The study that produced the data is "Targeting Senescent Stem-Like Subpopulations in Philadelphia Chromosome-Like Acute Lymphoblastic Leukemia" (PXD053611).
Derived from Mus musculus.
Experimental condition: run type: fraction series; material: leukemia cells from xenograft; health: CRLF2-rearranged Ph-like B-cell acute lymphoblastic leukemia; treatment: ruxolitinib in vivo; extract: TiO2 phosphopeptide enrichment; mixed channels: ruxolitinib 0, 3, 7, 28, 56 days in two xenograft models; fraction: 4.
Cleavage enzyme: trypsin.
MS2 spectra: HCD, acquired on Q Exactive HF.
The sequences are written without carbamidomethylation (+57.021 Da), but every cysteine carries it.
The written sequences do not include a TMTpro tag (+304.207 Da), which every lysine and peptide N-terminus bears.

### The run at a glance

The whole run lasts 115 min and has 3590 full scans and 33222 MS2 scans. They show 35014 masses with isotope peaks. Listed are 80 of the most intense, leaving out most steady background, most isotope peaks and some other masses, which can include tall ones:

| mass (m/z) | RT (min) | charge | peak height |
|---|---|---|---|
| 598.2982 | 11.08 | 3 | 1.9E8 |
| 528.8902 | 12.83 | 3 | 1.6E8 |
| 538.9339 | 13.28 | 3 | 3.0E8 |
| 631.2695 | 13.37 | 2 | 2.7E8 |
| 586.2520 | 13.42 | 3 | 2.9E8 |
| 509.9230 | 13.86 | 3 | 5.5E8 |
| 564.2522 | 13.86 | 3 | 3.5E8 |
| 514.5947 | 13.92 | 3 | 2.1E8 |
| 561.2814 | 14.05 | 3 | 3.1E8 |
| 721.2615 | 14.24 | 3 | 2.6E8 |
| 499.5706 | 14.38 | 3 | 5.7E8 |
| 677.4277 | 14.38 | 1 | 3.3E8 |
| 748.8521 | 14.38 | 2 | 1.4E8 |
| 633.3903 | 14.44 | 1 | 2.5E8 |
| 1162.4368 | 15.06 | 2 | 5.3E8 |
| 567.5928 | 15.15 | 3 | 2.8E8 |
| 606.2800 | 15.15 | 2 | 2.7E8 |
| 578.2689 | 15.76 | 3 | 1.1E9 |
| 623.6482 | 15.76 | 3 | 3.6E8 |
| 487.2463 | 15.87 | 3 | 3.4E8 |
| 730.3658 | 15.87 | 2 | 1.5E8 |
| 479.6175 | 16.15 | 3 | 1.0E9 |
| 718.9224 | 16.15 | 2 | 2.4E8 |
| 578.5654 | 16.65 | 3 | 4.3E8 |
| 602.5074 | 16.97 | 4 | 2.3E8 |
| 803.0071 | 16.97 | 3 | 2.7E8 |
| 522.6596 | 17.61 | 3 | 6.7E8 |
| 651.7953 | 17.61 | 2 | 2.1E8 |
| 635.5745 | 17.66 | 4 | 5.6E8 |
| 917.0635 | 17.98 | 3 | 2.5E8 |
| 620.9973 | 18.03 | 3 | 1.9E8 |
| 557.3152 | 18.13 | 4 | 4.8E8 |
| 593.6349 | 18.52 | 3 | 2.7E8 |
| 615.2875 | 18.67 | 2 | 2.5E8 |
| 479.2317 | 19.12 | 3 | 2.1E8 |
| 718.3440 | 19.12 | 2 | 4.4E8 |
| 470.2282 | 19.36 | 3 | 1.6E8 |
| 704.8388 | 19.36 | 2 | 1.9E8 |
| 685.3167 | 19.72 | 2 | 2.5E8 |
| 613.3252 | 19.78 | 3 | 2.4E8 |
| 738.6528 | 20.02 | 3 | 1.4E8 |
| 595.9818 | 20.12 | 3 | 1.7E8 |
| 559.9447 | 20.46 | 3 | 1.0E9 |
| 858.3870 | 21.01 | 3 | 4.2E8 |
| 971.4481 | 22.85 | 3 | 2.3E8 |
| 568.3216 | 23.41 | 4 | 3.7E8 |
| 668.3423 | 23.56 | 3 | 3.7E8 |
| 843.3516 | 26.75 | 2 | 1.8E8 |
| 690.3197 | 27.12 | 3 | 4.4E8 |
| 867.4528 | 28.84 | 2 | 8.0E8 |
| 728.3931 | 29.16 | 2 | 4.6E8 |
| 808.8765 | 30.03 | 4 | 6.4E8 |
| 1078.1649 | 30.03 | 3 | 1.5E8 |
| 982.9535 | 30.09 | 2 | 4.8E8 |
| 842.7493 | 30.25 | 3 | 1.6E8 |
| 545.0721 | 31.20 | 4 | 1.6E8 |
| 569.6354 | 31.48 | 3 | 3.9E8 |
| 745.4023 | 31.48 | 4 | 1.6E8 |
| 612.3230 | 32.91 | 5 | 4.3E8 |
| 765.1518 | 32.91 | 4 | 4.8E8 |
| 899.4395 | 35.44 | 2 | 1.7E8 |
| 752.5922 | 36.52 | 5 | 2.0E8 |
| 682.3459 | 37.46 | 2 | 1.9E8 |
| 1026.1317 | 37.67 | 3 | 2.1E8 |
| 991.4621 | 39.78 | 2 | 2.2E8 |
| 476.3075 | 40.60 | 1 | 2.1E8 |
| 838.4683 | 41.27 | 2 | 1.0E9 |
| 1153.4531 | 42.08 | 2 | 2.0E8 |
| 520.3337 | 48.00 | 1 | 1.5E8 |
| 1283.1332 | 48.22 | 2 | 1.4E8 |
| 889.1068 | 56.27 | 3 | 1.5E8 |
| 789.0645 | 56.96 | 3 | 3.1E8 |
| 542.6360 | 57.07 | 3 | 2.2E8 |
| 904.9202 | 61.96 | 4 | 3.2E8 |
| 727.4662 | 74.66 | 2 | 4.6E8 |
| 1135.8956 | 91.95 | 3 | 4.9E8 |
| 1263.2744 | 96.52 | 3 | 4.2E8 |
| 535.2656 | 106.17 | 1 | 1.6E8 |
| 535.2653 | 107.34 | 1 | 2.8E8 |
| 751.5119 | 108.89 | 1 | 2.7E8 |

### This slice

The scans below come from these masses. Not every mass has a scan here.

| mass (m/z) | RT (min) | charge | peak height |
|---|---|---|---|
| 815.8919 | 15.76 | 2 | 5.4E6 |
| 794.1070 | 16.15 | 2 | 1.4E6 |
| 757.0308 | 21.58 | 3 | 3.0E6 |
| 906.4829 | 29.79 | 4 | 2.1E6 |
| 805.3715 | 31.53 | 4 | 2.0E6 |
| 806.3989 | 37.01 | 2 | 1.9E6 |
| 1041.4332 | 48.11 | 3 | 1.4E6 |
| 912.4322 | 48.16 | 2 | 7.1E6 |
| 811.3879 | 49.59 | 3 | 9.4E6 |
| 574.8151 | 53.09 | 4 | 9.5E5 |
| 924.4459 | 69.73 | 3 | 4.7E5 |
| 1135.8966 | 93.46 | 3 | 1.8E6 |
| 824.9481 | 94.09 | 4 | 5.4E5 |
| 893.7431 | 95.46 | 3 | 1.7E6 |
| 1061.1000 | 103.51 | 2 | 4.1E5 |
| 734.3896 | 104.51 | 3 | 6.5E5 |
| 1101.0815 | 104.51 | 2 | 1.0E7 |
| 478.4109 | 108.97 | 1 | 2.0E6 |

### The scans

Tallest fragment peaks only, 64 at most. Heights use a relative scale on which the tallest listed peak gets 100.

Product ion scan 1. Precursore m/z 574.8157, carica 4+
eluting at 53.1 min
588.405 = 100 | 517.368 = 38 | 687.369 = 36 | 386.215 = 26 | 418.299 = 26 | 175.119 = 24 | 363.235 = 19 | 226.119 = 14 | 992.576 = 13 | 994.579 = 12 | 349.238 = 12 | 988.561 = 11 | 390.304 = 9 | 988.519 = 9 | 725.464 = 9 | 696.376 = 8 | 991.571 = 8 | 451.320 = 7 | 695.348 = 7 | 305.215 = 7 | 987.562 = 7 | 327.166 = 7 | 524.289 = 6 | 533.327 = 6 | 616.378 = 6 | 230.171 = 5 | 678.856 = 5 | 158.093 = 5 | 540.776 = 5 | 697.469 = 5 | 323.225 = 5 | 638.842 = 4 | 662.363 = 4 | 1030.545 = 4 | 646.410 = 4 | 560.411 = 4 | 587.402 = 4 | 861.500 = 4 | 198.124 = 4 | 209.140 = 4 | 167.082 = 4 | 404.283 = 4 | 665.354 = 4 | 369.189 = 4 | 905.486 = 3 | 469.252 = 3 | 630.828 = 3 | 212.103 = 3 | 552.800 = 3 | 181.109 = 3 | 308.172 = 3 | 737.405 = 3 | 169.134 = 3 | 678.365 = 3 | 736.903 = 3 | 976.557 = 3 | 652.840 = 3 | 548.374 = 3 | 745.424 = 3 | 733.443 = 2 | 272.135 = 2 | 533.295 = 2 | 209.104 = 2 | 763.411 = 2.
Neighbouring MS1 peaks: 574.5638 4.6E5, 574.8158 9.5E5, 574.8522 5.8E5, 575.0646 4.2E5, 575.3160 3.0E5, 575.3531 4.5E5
Assignment: IVAHVPQTPVRPET(ph)PNR selected as M+1 (prob. 95%); IVAHVPQT(ph)PVRPETPNR selected as M+1 (prob. 5%)
These differ only in where the modification sits.
Labelled peaks under the best match: [(588.405, "b3"), (517.368, "b2"), (687.369, "y12-H3PO4++"), (386.215, "y3"), (418.299, "b1"), (175.119, "y1"), (363.235, "b4++"), (226.119, "internal PQ"), (390.304, "a1"), (725.464, "b4"), (695.348, "y6-H3PO4"), (305.215, "intact tag"), (327.166, "internal PQT"), (524.289, "y9-H3PO4++"), (158.093, "y1-NH3"), (697.469, "a4"), (638.842, "y11-H3PO4++"), (560.411, "a3"), (198.124, "internal PQ-CO"), (369.189, "y3-NH3"), (469.252, "y4-H3PO4"), (212.103, "internal PN"), (181.109, "internal AH-CO"), (308.172, "internal VAH"), (737.405, "y13-H3PO4++ isotope"), (736.903, "y13-H3PO4++"), (272.135, "y2-NH3"), (209.104, "internal AH")]

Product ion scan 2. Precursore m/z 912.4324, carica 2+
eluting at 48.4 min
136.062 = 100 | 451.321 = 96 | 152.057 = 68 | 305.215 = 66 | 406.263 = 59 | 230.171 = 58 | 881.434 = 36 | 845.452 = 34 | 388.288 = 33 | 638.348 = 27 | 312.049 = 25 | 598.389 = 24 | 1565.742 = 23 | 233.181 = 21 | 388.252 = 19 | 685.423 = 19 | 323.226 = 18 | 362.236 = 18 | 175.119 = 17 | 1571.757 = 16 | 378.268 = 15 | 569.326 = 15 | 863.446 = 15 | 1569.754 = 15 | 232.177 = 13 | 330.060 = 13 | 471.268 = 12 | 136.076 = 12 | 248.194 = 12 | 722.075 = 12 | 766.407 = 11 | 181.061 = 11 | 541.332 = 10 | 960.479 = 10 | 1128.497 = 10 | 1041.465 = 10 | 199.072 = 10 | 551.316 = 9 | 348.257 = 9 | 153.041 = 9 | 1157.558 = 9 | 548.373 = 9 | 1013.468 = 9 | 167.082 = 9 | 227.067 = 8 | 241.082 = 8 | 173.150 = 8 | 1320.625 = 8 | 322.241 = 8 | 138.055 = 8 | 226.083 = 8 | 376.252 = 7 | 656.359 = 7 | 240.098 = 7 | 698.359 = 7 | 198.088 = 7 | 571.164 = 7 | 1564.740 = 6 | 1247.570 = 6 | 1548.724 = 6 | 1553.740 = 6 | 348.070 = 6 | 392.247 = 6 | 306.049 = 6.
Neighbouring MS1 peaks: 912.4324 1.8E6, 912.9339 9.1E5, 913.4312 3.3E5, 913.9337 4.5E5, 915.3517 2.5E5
Assignment: TYS(ph)QDCSFK (prob. 99%)
Labelled peaks: [(451.321, "y1"), (305.215, "intact tag"), (406.263, "b1"), (881.434, "b5-H3PO4"), (845.452, "y4"), (638.348, "b3-H3PO4"), (598.389, "y2"), (685.423, "y3"), (378.268, "a1"), (569.326, "b2"), (863.446, "p-H3PO4++"), (136.076, "immonium Y"), (766.407, "b4-H3PO4"), (541.332, "a2"), (960.479, "y5"), (1128.497, "b7-H3PO4"), (1041.465, "b6-H3PO4"), (551.316, "b2-H2O"), (1157.558, "y7-H3PO4"), (1320.625, "y8-H3PO4")]

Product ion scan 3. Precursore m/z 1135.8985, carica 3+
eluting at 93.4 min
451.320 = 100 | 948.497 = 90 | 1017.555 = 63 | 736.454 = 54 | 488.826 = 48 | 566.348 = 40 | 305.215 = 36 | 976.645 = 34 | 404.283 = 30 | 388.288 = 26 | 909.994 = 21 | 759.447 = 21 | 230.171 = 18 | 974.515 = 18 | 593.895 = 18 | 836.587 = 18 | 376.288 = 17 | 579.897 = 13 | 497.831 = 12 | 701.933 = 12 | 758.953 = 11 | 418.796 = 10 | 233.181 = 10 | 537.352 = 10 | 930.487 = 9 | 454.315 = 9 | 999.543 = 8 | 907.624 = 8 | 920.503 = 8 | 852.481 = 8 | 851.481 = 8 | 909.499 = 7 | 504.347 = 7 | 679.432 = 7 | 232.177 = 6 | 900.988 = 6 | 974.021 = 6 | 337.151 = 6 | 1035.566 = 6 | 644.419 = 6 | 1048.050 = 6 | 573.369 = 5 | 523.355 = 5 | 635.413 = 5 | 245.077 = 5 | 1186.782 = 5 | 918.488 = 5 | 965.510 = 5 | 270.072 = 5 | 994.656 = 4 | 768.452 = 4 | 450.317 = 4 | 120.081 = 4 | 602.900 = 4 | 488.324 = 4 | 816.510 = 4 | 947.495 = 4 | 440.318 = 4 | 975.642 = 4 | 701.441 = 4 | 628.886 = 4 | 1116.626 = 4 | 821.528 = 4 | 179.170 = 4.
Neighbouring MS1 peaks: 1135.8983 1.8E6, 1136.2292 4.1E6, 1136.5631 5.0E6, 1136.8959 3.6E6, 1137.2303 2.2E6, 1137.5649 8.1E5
Assignment: VKAS(ph)PITNDGEDEFVPS(ph)DGLDK (prob. 98%)
Labelled peaks: [(451.320, "y1"), (1017.555, "y7-H3PO4"), (736.454, "y4"), (488.826, "b4-H3PO4++"), (566.348, "y2"), (305.215, "intact tag"), (976.645, "b4-H3PO4"), (404.283, "b1"), (593.895, "b6-H3PO4++"), (836.587, "b2"), (376.288, "a1"), (758.953, "b9-H3PO4++"), (418.796, "b2++"), (537.352, "b5-H3PO4++"), (454.315, "b3++"), (907.624, "b3"), (920.503, "y6-H3PO4"), (852.481, "y5 isotope"), (851.481, "y5"), (909.499, "b12-H3PO4++"), (504.347, "internal KA"), (679.432, "y3"), (974.021, "b13-H3PO4++"), (644.419, "b7-H3PO4++"), (245.077, "internal ED"), (1186.782, "b6-H3PO4"), (120.081, "immonium F"), (701.441, "b8-H3PO4++"), (1116.626, "y8-H3PO4")]

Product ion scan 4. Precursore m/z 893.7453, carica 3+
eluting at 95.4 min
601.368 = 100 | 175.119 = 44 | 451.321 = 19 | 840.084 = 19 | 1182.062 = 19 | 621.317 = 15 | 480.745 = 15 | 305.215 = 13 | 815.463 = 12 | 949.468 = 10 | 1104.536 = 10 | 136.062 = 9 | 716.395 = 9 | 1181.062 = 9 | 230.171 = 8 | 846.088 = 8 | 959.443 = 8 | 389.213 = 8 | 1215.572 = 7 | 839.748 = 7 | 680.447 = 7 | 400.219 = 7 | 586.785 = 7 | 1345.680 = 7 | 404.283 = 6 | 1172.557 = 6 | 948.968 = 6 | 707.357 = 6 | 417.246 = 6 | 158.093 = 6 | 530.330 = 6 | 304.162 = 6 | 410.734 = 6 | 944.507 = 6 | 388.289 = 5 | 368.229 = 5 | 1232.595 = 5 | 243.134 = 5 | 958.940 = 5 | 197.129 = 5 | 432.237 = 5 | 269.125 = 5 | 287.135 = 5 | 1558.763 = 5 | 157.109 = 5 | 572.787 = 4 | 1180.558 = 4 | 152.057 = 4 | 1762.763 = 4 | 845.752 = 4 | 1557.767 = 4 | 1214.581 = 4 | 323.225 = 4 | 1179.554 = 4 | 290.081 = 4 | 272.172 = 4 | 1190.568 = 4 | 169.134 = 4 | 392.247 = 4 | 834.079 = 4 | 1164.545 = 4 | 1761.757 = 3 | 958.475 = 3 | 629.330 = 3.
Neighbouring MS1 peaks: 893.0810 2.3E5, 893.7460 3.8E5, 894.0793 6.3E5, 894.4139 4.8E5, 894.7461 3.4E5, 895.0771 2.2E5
Assignment: SNDRNS(ph)M(ox)EIQCEVDALLER (prob. 99%)
Labelled peaks: [(601.368, "y5"), (175.119, "y1"), (621.317, "b3"), (480.745, "b6-H3PO4++"), (305.215, "intact tag"), (815.463, "y7"), (1104.536, "y9"), (716.395, "y6"), (389.213, "b4++"), (1215.572, "y10-NH3"), (400.219, "y3-NH3"), (1345.680, "y11"), (417.246, "y3"), (158.093, "y1-NH3"), (530.330, "y4"), (304.162, "y2"), (944.507, "y8"), (1232.595, "y10"), (243.134, "internal EI"), (287.135, "y2-NH3"), (1558.763, "y13-CH4SO isotope"), (157.109, "y1-H2O"), (1557.767, "y13-CH4SO"), (1214.581, "y10-H2O"), (290.081, "internal CE"), (392.247, "b1")]

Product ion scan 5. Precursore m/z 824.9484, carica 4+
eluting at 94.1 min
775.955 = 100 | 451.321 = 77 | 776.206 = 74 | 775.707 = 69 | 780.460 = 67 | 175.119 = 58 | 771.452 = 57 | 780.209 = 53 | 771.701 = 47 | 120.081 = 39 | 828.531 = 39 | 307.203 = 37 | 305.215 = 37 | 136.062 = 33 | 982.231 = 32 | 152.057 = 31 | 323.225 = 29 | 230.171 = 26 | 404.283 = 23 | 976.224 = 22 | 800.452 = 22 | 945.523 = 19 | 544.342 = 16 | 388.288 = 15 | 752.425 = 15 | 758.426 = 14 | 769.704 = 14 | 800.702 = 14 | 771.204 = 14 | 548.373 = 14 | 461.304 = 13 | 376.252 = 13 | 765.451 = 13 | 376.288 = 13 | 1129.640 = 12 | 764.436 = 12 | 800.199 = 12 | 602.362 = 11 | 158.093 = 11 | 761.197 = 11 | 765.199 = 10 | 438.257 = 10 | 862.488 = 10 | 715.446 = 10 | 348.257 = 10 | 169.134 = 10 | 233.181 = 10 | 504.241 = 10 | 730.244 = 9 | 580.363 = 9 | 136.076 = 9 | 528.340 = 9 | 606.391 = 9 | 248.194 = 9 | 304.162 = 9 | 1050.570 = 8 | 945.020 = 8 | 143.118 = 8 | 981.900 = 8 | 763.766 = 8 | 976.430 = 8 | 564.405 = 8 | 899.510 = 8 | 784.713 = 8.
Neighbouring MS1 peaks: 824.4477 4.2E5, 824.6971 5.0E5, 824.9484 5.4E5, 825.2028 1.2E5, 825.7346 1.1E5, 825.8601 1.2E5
Assignment: VGPLVAGRRPS(ph)ALS(ph)QGRGQDLLGTVGIR selected as M+2 (prob. 55%); another sequence or form (prob. 45%)
Labelled peaks: [(175.119, "y1"), (828.531, "y8"), (305.215, "intact tag"), (404.283, "b1"), (461.304, "b2"), (376.288, "a1"), (602.362, "y6"), (158.093, "y1-NH3"), (715.446, "y7")]

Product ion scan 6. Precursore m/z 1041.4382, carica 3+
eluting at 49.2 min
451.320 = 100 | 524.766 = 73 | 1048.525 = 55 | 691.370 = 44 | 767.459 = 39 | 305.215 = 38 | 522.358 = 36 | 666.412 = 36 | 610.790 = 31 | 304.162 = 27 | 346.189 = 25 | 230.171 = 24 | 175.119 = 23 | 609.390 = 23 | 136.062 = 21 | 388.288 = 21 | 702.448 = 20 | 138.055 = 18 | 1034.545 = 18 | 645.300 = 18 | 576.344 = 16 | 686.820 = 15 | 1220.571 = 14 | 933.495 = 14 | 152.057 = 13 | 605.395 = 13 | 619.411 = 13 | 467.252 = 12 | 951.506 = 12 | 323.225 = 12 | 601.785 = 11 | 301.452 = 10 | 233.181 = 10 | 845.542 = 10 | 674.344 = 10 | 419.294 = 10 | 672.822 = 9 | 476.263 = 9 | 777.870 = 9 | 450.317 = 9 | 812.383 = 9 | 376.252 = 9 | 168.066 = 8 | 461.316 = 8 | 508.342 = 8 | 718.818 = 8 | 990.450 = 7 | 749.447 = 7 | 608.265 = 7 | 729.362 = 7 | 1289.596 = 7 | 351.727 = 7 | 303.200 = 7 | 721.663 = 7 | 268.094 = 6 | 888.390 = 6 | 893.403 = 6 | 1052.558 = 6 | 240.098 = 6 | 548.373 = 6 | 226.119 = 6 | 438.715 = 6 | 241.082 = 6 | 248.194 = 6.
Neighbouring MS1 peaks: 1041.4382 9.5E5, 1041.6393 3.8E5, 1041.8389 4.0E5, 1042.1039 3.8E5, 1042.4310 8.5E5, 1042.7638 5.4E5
Assignment: RDDIEDGDS(ph)M(ox)ISS(ph)ATS(ph)DTGSAK (prob. 45%); RDDIEDGDS(ph)M(ox)IS(ph)SATS(ph)DTGSAK (prob. 40%); another sequence or form (prob. 15%)
These differ only in where the modification sits.
Labelled peaks under the best match: [(451.320, "y1"), (524.766, "b6++"), (1048.525, "b6"), (691.370, "b3"), (767.459, "y5"), (305.215, "intact tag"), (522.358, "y2"), (666.412, "y4"), (610.790, "b8++"), (346.189, "b3++"), (609.390, "y3"), (645.300, "b9-H3PO4++"), (576.344, "b2"), (1220.571, "b8"), (933.495, "b5"), (467.252, "b5++"), (951.506, "y7-H3PO4"), (601.785, "b8-H2O++"), (674.344, "b3-NH3"), (461.316, "b1"), (718.818, "b10-H3PO4++"), (749.447, "y5-H2O"), (1289.596, "b9-H3PO4"), (1052.558, "y8-H3PO4")]

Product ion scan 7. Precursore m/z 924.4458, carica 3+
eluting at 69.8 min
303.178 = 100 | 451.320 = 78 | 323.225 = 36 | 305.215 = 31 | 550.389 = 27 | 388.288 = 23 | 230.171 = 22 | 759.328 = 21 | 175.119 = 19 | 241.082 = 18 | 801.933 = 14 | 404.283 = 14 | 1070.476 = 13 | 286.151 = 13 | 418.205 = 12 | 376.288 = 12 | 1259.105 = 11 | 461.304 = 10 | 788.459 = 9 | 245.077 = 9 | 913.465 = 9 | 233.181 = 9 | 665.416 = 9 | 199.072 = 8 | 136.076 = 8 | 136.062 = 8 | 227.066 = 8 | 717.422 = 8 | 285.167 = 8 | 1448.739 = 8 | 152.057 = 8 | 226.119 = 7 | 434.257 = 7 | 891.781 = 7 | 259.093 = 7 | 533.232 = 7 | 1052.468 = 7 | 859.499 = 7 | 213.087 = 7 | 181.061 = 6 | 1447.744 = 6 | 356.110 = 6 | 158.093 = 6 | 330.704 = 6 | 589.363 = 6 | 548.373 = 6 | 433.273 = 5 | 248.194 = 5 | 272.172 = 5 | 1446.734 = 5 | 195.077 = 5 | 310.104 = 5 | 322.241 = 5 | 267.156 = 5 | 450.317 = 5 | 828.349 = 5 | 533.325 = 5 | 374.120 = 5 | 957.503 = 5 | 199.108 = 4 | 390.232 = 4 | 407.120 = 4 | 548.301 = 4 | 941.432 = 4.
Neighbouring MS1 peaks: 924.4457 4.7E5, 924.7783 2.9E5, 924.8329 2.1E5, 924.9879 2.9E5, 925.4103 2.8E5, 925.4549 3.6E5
Assignment: VGAGAGAAPFREVDEIS(ph)PEDDQR selected as M+1 (prob. 99%)
Labelled peaks: [(303.178, "y2"), (305.215, "intact tag"), (759.328, "y6"), (175.119, "y1"), (801.933, "b14++"), (404.283, "b1"), (1070.476, "y9-H3PO4"), (286.151, "y2-NH3"), (418.205, "y3"), (376.288, "a1"), (461.304, "b2"), (788.459, "b7"), (717.422, "b6"), (285.167, "y2-H2O"), (533.232, "y4"), (859.499, "b8"), (158.093, "y1-NH3"), (589.363, "b4"), (828.349, "y7-H3PO4"), (957.503, "b17-H3PO4++"), (941.432, "y8-H3PO4")]

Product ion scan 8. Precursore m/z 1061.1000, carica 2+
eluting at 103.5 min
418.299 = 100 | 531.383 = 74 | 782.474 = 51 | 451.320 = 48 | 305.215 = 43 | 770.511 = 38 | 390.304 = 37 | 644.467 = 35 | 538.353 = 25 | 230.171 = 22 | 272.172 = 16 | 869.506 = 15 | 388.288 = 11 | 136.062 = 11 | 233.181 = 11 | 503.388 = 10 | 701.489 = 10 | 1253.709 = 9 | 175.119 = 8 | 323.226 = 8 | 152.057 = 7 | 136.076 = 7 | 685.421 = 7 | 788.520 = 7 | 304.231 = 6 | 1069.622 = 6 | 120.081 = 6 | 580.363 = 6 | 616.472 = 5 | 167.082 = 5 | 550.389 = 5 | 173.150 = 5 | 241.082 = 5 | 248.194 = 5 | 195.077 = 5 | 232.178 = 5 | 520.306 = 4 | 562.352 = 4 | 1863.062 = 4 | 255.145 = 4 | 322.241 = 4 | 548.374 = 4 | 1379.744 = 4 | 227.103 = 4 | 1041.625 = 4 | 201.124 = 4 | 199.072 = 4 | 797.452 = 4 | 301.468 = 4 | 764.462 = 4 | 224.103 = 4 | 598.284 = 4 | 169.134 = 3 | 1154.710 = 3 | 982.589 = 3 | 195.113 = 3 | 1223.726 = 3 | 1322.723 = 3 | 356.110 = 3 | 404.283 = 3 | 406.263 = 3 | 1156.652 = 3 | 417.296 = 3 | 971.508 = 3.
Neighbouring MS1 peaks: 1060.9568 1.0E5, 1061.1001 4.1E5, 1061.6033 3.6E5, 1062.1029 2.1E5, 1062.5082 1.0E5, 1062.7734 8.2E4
Assignment: LLLGS(ph)PSSLSPFSK (prob. 98%)
Labelled peaks: [(418.299, "b1"), (531.383, "b2"), (782.474, "y4"), (451.320, "y1"), (305.215, "intact tag"), (770.511, "b5-H3PO4"), (390.304, "a1"), (644.467, "b3"), (538.353, "y2"), (869.506, "y5"), (503.388, "a2"), (701.489, "b4"), (1253.709, "y9"), (685.421, "y3"), (1069.622, "y7"), (120.081, "immonium F"), (616.472, "a3"), (1379.744, "y11-H3PO4"), (1041.625, "b8-H3PO4"), (201.124, "internal SL"), (764.462, "y4-H2O"), (1154.710, "b9-H3PO4"), (982.589, "y6"), (1322.723, "y10-H3PO4"), (1156.652, "y8")]

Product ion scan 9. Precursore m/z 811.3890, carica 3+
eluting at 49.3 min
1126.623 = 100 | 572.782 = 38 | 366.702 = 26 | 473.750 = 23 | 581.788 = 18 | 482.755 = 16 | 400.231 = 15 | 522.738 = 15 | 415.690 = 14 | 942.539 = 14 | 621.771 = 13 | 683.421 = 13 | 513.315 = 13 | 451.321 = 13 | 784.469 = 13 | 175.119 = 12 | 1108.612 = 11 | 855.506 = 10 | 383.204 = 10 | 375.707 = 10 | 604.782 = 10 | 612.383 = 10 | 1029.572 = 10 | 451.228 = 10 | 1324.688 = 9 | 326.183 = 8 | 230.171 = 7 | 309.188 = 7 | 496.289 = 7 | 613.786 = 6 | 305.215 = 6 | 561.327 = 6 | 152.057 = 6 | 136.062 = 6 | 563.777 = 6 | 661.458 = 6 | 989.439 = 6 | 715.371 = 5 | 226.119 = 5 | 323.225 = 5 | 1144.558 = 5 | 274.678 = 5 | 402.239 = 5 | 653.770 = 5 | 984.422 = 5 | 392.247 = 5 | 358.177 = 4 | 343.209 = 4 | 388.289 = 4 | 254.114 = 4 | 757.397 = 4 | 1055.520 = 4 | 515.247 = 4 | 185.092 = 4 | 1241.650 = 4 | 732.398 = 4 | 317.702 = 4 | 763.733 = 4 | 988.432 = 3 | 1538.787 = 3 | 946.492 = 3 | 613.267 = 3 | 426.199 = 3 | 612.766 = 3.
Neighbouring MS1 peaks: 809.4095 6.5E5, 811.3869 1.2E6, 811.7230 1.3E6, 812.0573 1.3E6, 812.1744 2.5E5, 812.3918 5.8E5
Assignment: SRS(ph)DVDM(ox)DPGSATAVLGPTR (prob. 85%); another sequence or form (prob. 15%)
Labelled peaks: [(1126.623, "y12"), (366.702, "b4-H3PO4++"), (473.750, "b6-H3PO4++"), (522.738, "b6++"), (415.690, "b4++"), (175.119, "y1"), (1108.612, "y12-H2O"), (604.782, "b8-H3PO4++"), (1029.572, "y11"), (1324.688, "y14-CH4SO"), (309.188, "b3-H3PO4++"), (305.215, "intact tag"), (274.678, "b2++"), (653.770, "b8++"), (392.247, "b1"), (358.177, "b3++"), (1241.650, "y13"), (732.398, "b4-H3PO4"), (1538.787, "y16-CH4SO"), (946.492, "b6-H3PO4")]

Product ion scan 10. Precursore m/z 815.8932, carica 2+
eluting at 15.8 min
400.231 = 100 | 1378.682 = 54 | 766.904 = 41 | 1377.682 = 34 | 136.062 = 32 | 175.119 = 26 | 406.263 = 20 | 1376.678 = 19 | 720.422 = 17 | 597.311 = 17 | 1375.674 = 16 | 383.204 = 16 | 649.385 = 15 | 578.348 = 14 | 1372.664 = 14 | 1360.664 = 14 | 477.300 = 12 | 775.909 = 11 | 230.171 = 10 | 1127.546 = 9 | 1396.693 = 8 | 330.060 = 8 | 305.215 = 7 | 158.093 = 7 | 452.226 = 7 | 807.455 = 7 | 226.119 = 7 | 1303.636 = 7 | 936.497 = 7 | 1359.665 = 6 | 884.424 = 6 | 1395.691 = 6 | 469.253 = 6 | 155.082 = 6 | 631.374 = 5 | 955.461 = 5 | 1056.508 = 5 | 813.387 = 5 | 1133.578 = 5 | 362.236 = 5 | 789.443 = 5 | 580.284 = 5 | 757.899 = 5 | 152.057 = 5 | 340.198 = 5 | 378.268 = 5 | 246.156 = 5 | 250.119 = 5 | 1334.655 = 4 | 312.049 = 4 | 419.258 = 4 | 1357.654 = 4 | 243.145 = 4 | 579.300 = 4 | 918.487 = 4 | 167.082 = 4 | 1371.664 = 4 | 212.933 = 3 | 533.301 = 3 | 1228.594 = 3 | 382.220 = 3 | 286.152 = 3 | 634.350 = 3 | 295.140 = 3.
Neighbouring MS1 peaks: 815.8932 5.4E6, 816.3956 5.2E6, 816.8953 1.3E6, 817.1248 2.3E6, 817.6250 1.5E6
Assignment: TATAASEQS(ph)PGAR (prob. 99%)
Labelled peaks: [(400.231, "y4"), (766.904, "p-H3PO4++"), (175.119, "y1"), (406.263, "b1"), (720.422, "b5"), (597.311, "y6-H3PO4"), (383.204, "y4-NH3"), (649.385, "b4"), (578.348, "b3"), (477.300, "b2"), (1127.546, "y12-H3PO4"), (305.215, "intact tag"), (158.093, "y1-NH3"), (807.455, "b6"), (226.119, "internal PGA"), (936.497, "b7"), (884.424, "y9-H3PO4"), (469.253, "y5-H3PO4"), (155.082, "internal PG"), (631.374, "b4-H2O"), (955.461, "y10-H3PO4"), (1056.508, "y11-H3PO4"), (813.387, "y8-H3PO4"), (1133.578, "b9-H3PO4"), (789.443, "b6-H2O"), (378.268, "a1"), (246.156, "y2"), (918.487, "b7-H2O"), (382.220, "y4-H2O"), (286.152, "y3-NH3")]

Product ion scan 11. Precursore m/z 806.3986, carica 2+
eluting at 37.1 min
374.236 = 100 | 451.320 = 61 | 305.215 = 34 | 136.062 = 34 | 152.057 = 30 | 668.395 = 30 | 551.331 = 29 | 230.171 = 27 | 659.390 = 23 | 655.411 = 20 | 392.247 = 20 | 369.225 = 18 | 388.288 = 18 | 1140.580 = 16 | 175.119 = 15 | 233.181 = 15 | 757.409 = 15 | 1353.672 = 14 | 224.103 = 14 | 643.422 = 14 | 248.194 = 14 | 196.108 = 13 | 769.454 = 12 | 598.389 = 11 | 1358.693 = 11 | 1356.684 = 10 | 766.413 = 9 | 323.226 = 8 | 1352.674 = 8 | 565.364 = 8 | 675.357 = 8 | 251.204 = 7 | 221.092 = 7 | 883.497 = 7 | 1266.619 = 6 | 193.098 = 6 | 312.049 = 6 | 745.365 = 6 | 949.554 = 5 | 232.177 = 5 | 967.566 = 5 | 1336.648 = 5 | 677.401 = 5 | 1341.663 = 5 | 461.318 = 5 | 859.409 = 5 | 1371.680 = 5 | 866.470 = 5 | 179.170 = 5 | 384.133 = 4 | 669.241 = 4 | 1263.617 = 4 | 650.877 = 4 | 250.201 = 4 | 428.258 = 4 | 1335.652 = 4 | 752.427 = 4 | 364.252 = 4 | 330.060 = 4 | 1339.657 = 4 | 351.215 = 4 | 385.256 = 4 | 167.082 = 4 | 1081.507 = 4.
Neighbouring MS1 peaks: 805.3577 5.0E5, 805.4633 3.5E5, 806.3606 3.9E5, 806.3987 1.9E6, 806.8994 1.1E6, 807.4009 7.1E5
Assignment: S(ph)PCNNGFK (prob. 99%)
Labelled peaks: [(451.320, "y1"), (305.215, "intact tag"), (655.411, "y3"), (1140.580, "y7"), (757.409, "p-H3PO4++"), (769.454, "y4"), (598.389, "y2"), (883.497, "y5"), (745.365, "b4-H3PO4"), (859.409, "b5-H3PO4"), (866.470, "y5-NH3"), (752.427, "y4-NH3")]

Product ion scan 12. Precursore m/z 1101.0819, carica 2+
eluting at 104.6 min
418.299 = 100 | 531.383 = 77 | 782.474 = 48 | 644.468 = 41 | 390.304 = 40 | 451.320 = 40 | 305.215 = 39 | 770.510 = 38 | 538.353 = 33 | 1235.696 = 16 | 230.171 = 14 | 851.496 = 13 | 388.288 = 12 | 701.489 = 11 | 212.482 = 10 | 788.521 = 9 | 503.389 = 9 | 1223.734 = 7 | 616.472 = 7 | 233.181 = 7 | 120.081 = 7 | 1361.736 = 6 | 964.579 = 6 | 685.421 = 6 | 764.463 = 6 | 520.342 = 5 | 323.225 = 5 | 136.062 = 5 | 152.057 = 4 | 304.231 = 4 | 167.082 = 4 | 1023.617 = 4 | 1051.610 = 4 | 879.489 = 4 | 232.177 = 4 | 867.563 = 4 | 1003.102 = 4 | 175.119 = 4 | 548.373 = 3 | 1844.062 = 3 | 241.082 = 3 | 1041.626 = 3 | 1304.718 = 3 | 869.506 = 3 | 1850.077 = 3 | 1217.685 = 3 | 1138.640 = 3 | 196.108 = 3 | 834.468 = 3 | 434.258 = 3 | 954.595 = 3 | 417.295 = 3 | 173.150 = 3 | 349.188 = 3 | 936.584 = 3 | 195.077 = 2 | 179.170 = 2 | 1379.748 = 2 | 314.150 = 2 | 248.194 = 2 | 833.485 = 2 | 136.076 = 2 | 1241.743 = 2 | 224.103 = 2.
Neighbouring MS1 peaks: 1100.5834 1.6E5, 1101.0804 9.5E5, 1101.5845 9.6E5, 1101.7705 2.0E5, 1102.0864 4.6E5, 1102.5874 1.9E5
Relative to scan 8, this peptide measures about 79.96 Da heavier. Shared peaks include scan 8's b1, b2, b3, b4, y1, y2, y3 and y4.
Assignment: LLLGS(ph)PSSLS(ph)PFSK (prob. 98%)
Labelled peaks: [(418.299, "b1"), (531.383, "b2"), (782.474, "y4"), (644.468, "b3"), (390.304, "a1"), (451.320, "y1"), (305.215, "intact tag"), (770.510, "b5-H3PO4"), (538.353, "y2"), (1235.696, "y9-H3PO4"), (851.496, "y5-H3PO4"), (701.489, "b4"), (503.389, "a2"), (616.472, "a3"), (120.081, "immonium F"), (964.579, "y6-H3PO4"), (685.421, "y3"), (764.463, "y4-H2O"), (520.342, "y2-H2O"), (1051.610, "y7-H3PO4"), (867.563, "b6-H3PO4"), (1041.626, "b8-H3PO4"), (1138.640, "y8-H3PO4"), (954.595, "b7-H3PO4")]

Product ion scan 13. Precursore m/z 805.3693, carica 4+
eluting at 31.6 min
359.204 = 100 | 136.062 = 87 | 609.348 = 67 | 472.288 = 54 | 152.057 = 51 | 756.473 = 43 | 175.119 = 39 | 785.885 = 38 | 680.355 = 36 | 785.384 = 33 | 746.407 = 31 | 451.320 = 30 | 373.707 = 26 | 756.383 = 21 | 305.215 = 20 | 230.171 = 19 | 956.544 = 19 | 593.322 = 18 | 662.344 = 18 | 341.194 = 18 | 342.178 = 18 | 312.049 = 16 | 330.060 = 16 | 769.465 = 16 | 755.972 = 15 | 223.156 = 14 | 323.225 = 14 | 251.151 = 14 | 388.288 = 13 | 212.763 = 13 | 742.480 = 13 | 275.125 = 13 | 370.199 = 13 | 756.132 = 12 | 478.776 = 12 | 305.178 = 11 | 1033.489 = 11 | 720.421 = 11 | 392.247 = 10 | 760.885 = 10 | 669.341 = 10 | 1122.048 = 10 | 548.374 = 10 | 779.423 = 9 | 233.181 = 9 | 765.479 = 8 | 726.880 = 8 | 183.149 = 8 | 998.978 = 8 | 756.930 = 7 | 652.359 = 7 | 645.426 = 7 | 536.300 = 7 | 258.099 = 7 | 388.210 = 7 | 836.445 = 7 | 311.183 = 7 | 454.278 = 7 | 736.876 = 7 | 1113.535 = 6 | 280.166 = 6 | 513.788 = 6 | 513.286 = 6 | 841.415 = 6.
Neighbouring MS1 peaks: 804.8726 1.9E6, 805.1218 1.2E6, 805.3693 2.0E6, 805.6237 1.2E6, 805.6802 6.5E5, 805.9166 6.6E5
Assignment: SGSGSVGNGSSRYS(ph)PSQNS(ph)PIHHIPSR selected as M+2 (prob. 70%); SGSGSVGNGSS(ph)RYSPSQNS(ph)PIHHIPSR selected as M+2 (prob. 5%); SGSGSVGNGS(ph)SRYSPSQNS(ph)PIHHIPSR selected as M+2 (prob. 5%); SGSGSVGNGSSRYSPS(ph)QNS(ph)PIHHIPSR selected as M+2 (prob. 5%)
These differ only in where the modification sits.
Labelled peaks under the best match: [(359.204, "y3"), (609.348, "y5"), (472.288, "y4"), (175.119, "y1"), (785.885, "b14-H3PO4++ isotope"), (680.355, "b5"), (785.384, "b14-H3PO4++"), (746.407, "y6"), (373.707, "y6++"), (305.215, "intact tag"), (956.544, "y8"), (593.322, "b4"), (662.344, "b5-H2O"), (341.194, "y3-H2O"), (342.178, "y3-NH3"), (223.156, "internal IH-CO"), (251.151, "internal IH"), (275.125, "internal HH"), (478.776, "y8++"), (305.178, "y5++"), (392.247, "b1"), (669.341, "b12++"), (779.423, "b6"), (652.359, "a5"), (536.300, "b3"), (388.210, "internal IHH"), (836.445, "b7"), (454.278, "y4-H2O"), (513.788, "y9-H3PO4++ isotope"), (513.286, "y9-H3PO4++")]

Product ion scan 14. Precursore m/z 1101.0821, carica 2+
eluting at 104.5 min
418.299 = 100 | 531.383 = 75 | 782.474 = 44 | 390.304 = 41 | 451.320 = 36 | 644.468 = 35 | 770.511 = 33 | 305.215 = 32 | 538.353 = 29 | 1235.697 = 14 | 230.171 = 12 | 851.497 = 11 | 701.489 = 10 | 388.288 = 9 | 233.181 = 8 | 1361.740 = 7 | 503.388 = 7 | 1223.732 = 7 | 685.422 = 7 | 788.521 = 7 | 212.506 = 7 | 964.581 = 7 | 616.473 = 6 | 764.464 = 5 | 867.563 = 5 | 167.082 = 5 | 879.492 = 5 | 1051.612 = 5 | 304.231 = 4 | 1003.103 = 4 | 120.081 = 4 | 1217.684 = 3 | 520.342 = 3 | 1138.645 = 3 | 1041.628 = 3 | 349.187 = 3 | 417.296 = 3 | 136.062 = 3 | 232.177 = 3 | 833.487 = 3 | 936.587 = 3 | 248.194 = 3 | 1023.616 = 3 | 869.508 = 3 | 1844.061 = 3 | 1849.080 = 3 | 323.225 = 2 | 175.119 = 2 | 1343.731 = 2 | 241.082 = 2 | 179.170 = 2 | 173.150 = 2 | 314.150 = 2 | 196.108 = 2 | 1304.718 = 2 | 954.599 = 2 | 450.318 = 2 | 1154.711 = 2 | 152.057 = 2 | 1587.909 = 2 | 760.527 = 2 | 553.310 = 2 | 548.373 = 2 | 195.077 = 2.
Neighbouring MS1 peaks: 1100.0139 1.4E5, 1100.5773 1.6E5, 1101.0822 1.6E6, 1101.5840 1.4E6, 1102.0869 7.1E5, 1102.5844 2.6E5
The same precursor as scan 12 and at about the same time. Shared peaks include that scan's b1, b2, b3, b4, y1, y2, y3 and y4.
Assignment: LLLGS(ph)PSSLS(ph)PFSK (prob. 98%)
Labelled peaks: [(418.299, "b1"), (531.383, "b2"), (782.474, "y4"), (390.304, "a1"), (451.320, "y1"), (644.468, "b3"), (770.511, "b5-H3PO4"), (305.215, "intact tag"), (538.353, "y2"), (1235.697, "y9-H3PO4"), (851.497, "y5-H3PO4"), (701.489, "b4"), (503.388, "a2"), (685.422, "y3"), (964.581, "y6-H3PO4"), (616.473, "a3"), (764.464, "y4-H2O"), (867.563, "b6-H3PO4"), (1051.612, "y7-H3PO4"), (120.081, "immonium F"), (520.342, "y2-H2O"), (1138.645, "y8-H3PO4"), (1041.628, "b8-H3PO4"), (954.599, "b7-H3PO4"), (1154.711, "b9-H3PO4")]

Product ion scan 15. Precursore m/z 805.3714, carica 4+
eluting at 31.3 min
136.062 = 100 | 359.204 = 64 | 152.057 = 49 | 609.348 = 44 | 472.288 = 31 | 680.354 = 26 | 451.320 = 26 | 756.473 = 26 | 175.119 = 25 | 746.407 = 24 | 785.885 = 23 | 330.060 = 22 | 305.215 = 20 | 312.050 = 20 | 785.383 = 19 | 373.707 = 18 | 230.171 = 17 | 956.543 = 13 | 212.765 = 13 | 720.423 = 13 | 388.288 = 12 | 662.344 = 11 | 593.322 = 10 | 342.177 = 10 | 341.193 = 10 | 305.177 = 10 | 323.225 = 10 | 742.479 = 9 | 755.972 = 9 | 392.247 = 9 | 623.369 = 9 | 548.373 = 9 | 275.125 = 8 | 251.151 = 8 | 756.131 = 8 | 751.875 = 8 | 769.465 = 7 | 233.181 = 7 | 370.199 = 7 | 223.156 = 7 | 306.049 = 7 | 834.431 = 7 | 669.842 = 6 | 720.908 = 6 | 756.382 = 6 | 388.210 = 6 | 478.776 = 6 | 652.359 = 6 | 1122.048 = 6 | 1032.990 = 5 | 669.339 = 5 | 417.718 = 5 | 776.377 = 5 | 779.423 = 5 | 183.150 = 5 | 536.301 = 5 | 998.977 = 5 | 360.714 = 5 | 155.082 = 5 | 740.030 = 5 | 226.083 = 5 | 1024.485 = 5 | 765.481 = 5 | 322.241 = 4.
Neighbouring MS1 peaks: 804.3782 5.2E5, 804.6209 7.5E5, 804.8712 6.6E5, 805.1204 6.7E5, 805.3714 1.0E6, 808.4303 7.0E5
Assignment: SGSGSVGNGSSRYS(ph)PSQNS(ph)PIHHIPSR selected as M+2 (prob. 60%); SGSGSVGNGSSRYS(ph)PS(ph)QNSPIHHIPSR selected as M+2 (prob. 10%); SGSGSVGNGSS(ph)RYSPSQNS(ph)PIHHIPSR selected as M+2 (prob. 5%); SGSGSVGNGS(ph)SRYSPSQNS(ph)PIHHIPSR selected as M+2 (prob. 5%); another sequence or form (prob. 20%)
These differ only in where the modification sits.
Labelled peaks under the best match: [(359.204, "y3"), (609.348, "y5"), (472.288, "y4"), (680.354, "b5"), (175.119, "y1"), (746.407, "y6"), (785.885, "b14-H3PO4++ isotope"), (305.215, "intact tag"), (785.383, "b14-H3PO4++"), (373.707, "y6++"), (956.543, "y8"), (662.344, "b5-H2O"), (593.322, "b4"), (342.177, "y3-NH3"), (341.193, "y3-H2O"), (305.177, "y5++"), (392.247, "b1"), (669.842, "b12++ isotope"), (388.210, "internal IHH"), (478.776, "y8++"), (652.359, "a5"), (669.339, "b12++"), (779.423, "b6"), (536.301, "b3")]

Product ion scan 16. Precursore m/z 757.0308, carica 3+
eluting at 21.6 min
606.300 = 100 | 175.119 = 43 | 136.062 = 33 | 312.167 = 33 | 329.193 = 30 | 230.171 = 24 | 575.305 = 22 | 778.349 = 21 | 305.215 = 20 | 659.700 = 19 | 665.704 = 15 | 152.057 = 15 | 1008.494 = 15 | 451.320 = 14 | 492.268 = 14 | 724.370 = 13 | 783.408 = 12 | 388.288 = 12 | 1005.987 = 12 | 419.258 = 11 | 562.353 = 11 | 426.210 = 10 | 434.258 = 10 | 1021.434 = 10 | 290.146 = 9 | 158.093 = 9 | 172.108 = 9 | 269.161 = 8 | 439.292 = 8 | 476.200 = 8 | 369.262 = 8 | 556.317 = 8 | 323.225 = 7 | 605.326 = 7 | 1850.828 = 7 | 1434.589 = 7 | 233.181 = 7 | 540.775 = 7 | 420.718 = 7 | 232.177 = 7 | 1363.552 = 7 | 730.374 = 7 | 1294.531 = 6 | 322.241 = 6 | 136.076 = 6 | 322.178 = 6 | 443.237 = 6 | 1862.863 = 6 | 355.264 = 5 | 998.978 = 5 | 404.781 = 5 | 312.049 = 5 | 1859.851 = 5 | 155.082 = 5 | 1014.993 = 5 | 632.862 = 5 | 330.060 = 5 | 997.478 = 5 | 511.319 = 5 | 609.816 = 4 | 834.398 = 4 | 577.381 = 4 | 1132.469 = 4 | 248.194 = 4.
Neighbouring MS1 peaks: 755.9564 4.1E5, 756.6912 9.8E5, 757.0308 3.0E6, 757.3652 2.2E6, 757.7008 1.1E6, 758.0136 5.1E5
Assignment: KAS(ph)GSENEGDYNPGR (prob. 98%)
Labelled peaks: [(606.300, "y5"), (175.119, "y1"), (312.167, "y3-NH3"), (329.193, "y3"), (778.349, "y7"), (305.215, "intact tag"), (724.370, "p-H3PO4+++"), (783.408, "b10-H3PO4++"), (426.210, "y4-NH3"), (1021.434, "y9"), (158.093, "y1-NH3"), (439.292, "b3-H3PO4++"), (369.262, "b1++"), (1434.589, "y14-H3PO4"), (1363.552, "y13-H3PO4"), (1294.531, "y12"), (136.076, "immonium Y"), (443.237, "y4"), (404.781, "b2++"), (155.082, "internal PG"), (632.862, "b7-H3PO4++"), (511.319, "b5-H3PO4++"), (1132.469, "y10-H2O")]

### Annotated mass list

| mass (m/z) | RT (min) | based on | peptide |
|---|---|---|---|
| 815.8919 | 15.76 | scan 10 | TATAASEQS(ph)PGAR |
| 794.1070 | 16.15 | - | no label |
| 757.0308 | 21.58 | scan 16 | KAS(ph)GSENEGDYNPGR |
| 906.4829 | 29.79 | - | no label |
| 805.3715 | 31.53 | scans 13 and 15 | SGSGSVGNGSSRYS(ph)PSQNS(ph)PIHHIPSR selected as M+2 (site uncertain) |
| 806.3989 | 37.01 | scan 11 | S(ph)PCNNGFK |
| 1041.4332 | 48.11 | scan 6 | RDDIEDGDS(ph)M(ox)ISS(ph)ATS(ph)DTGSAK (site uncertain) |
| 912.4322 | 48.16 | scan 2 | TYS(ph)QDCSFK |
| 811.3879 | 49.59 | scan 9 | SRS(ph)DVDM(ox)DPGSATAVLGPTR |
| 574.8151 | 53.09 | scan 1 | IVAHVPQTPVRPET(ph)PNR selected as M+1 (site uncertain) |
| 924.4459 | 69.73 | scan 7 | VGAGAGAAPFREVDEIS(ph)PEDDQR selected as M+1 |
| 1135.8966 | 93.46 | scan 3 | VKAS(ph)PITNDGEDEFVPS(ph)DGLDK |
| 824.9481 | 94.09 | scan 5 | VGPLVAGRRPS(ph)ALS(ph)QGRGQDLLGTVGIR selected as M+2 (uncertain) |
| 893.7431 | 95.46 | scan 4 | SNDRNS(ph)M(ox)EIQCEVDALLER |
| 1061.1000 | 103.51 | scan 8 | LLLGS(ph)PSSLSPFSK |
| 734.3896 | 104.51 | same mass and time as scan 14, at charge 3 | LLLGS(ph)PSSLS(ph)PFSK |
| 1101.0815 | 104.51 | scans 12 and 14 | LLLGS(ph)PSSLS(ph)PFSK |
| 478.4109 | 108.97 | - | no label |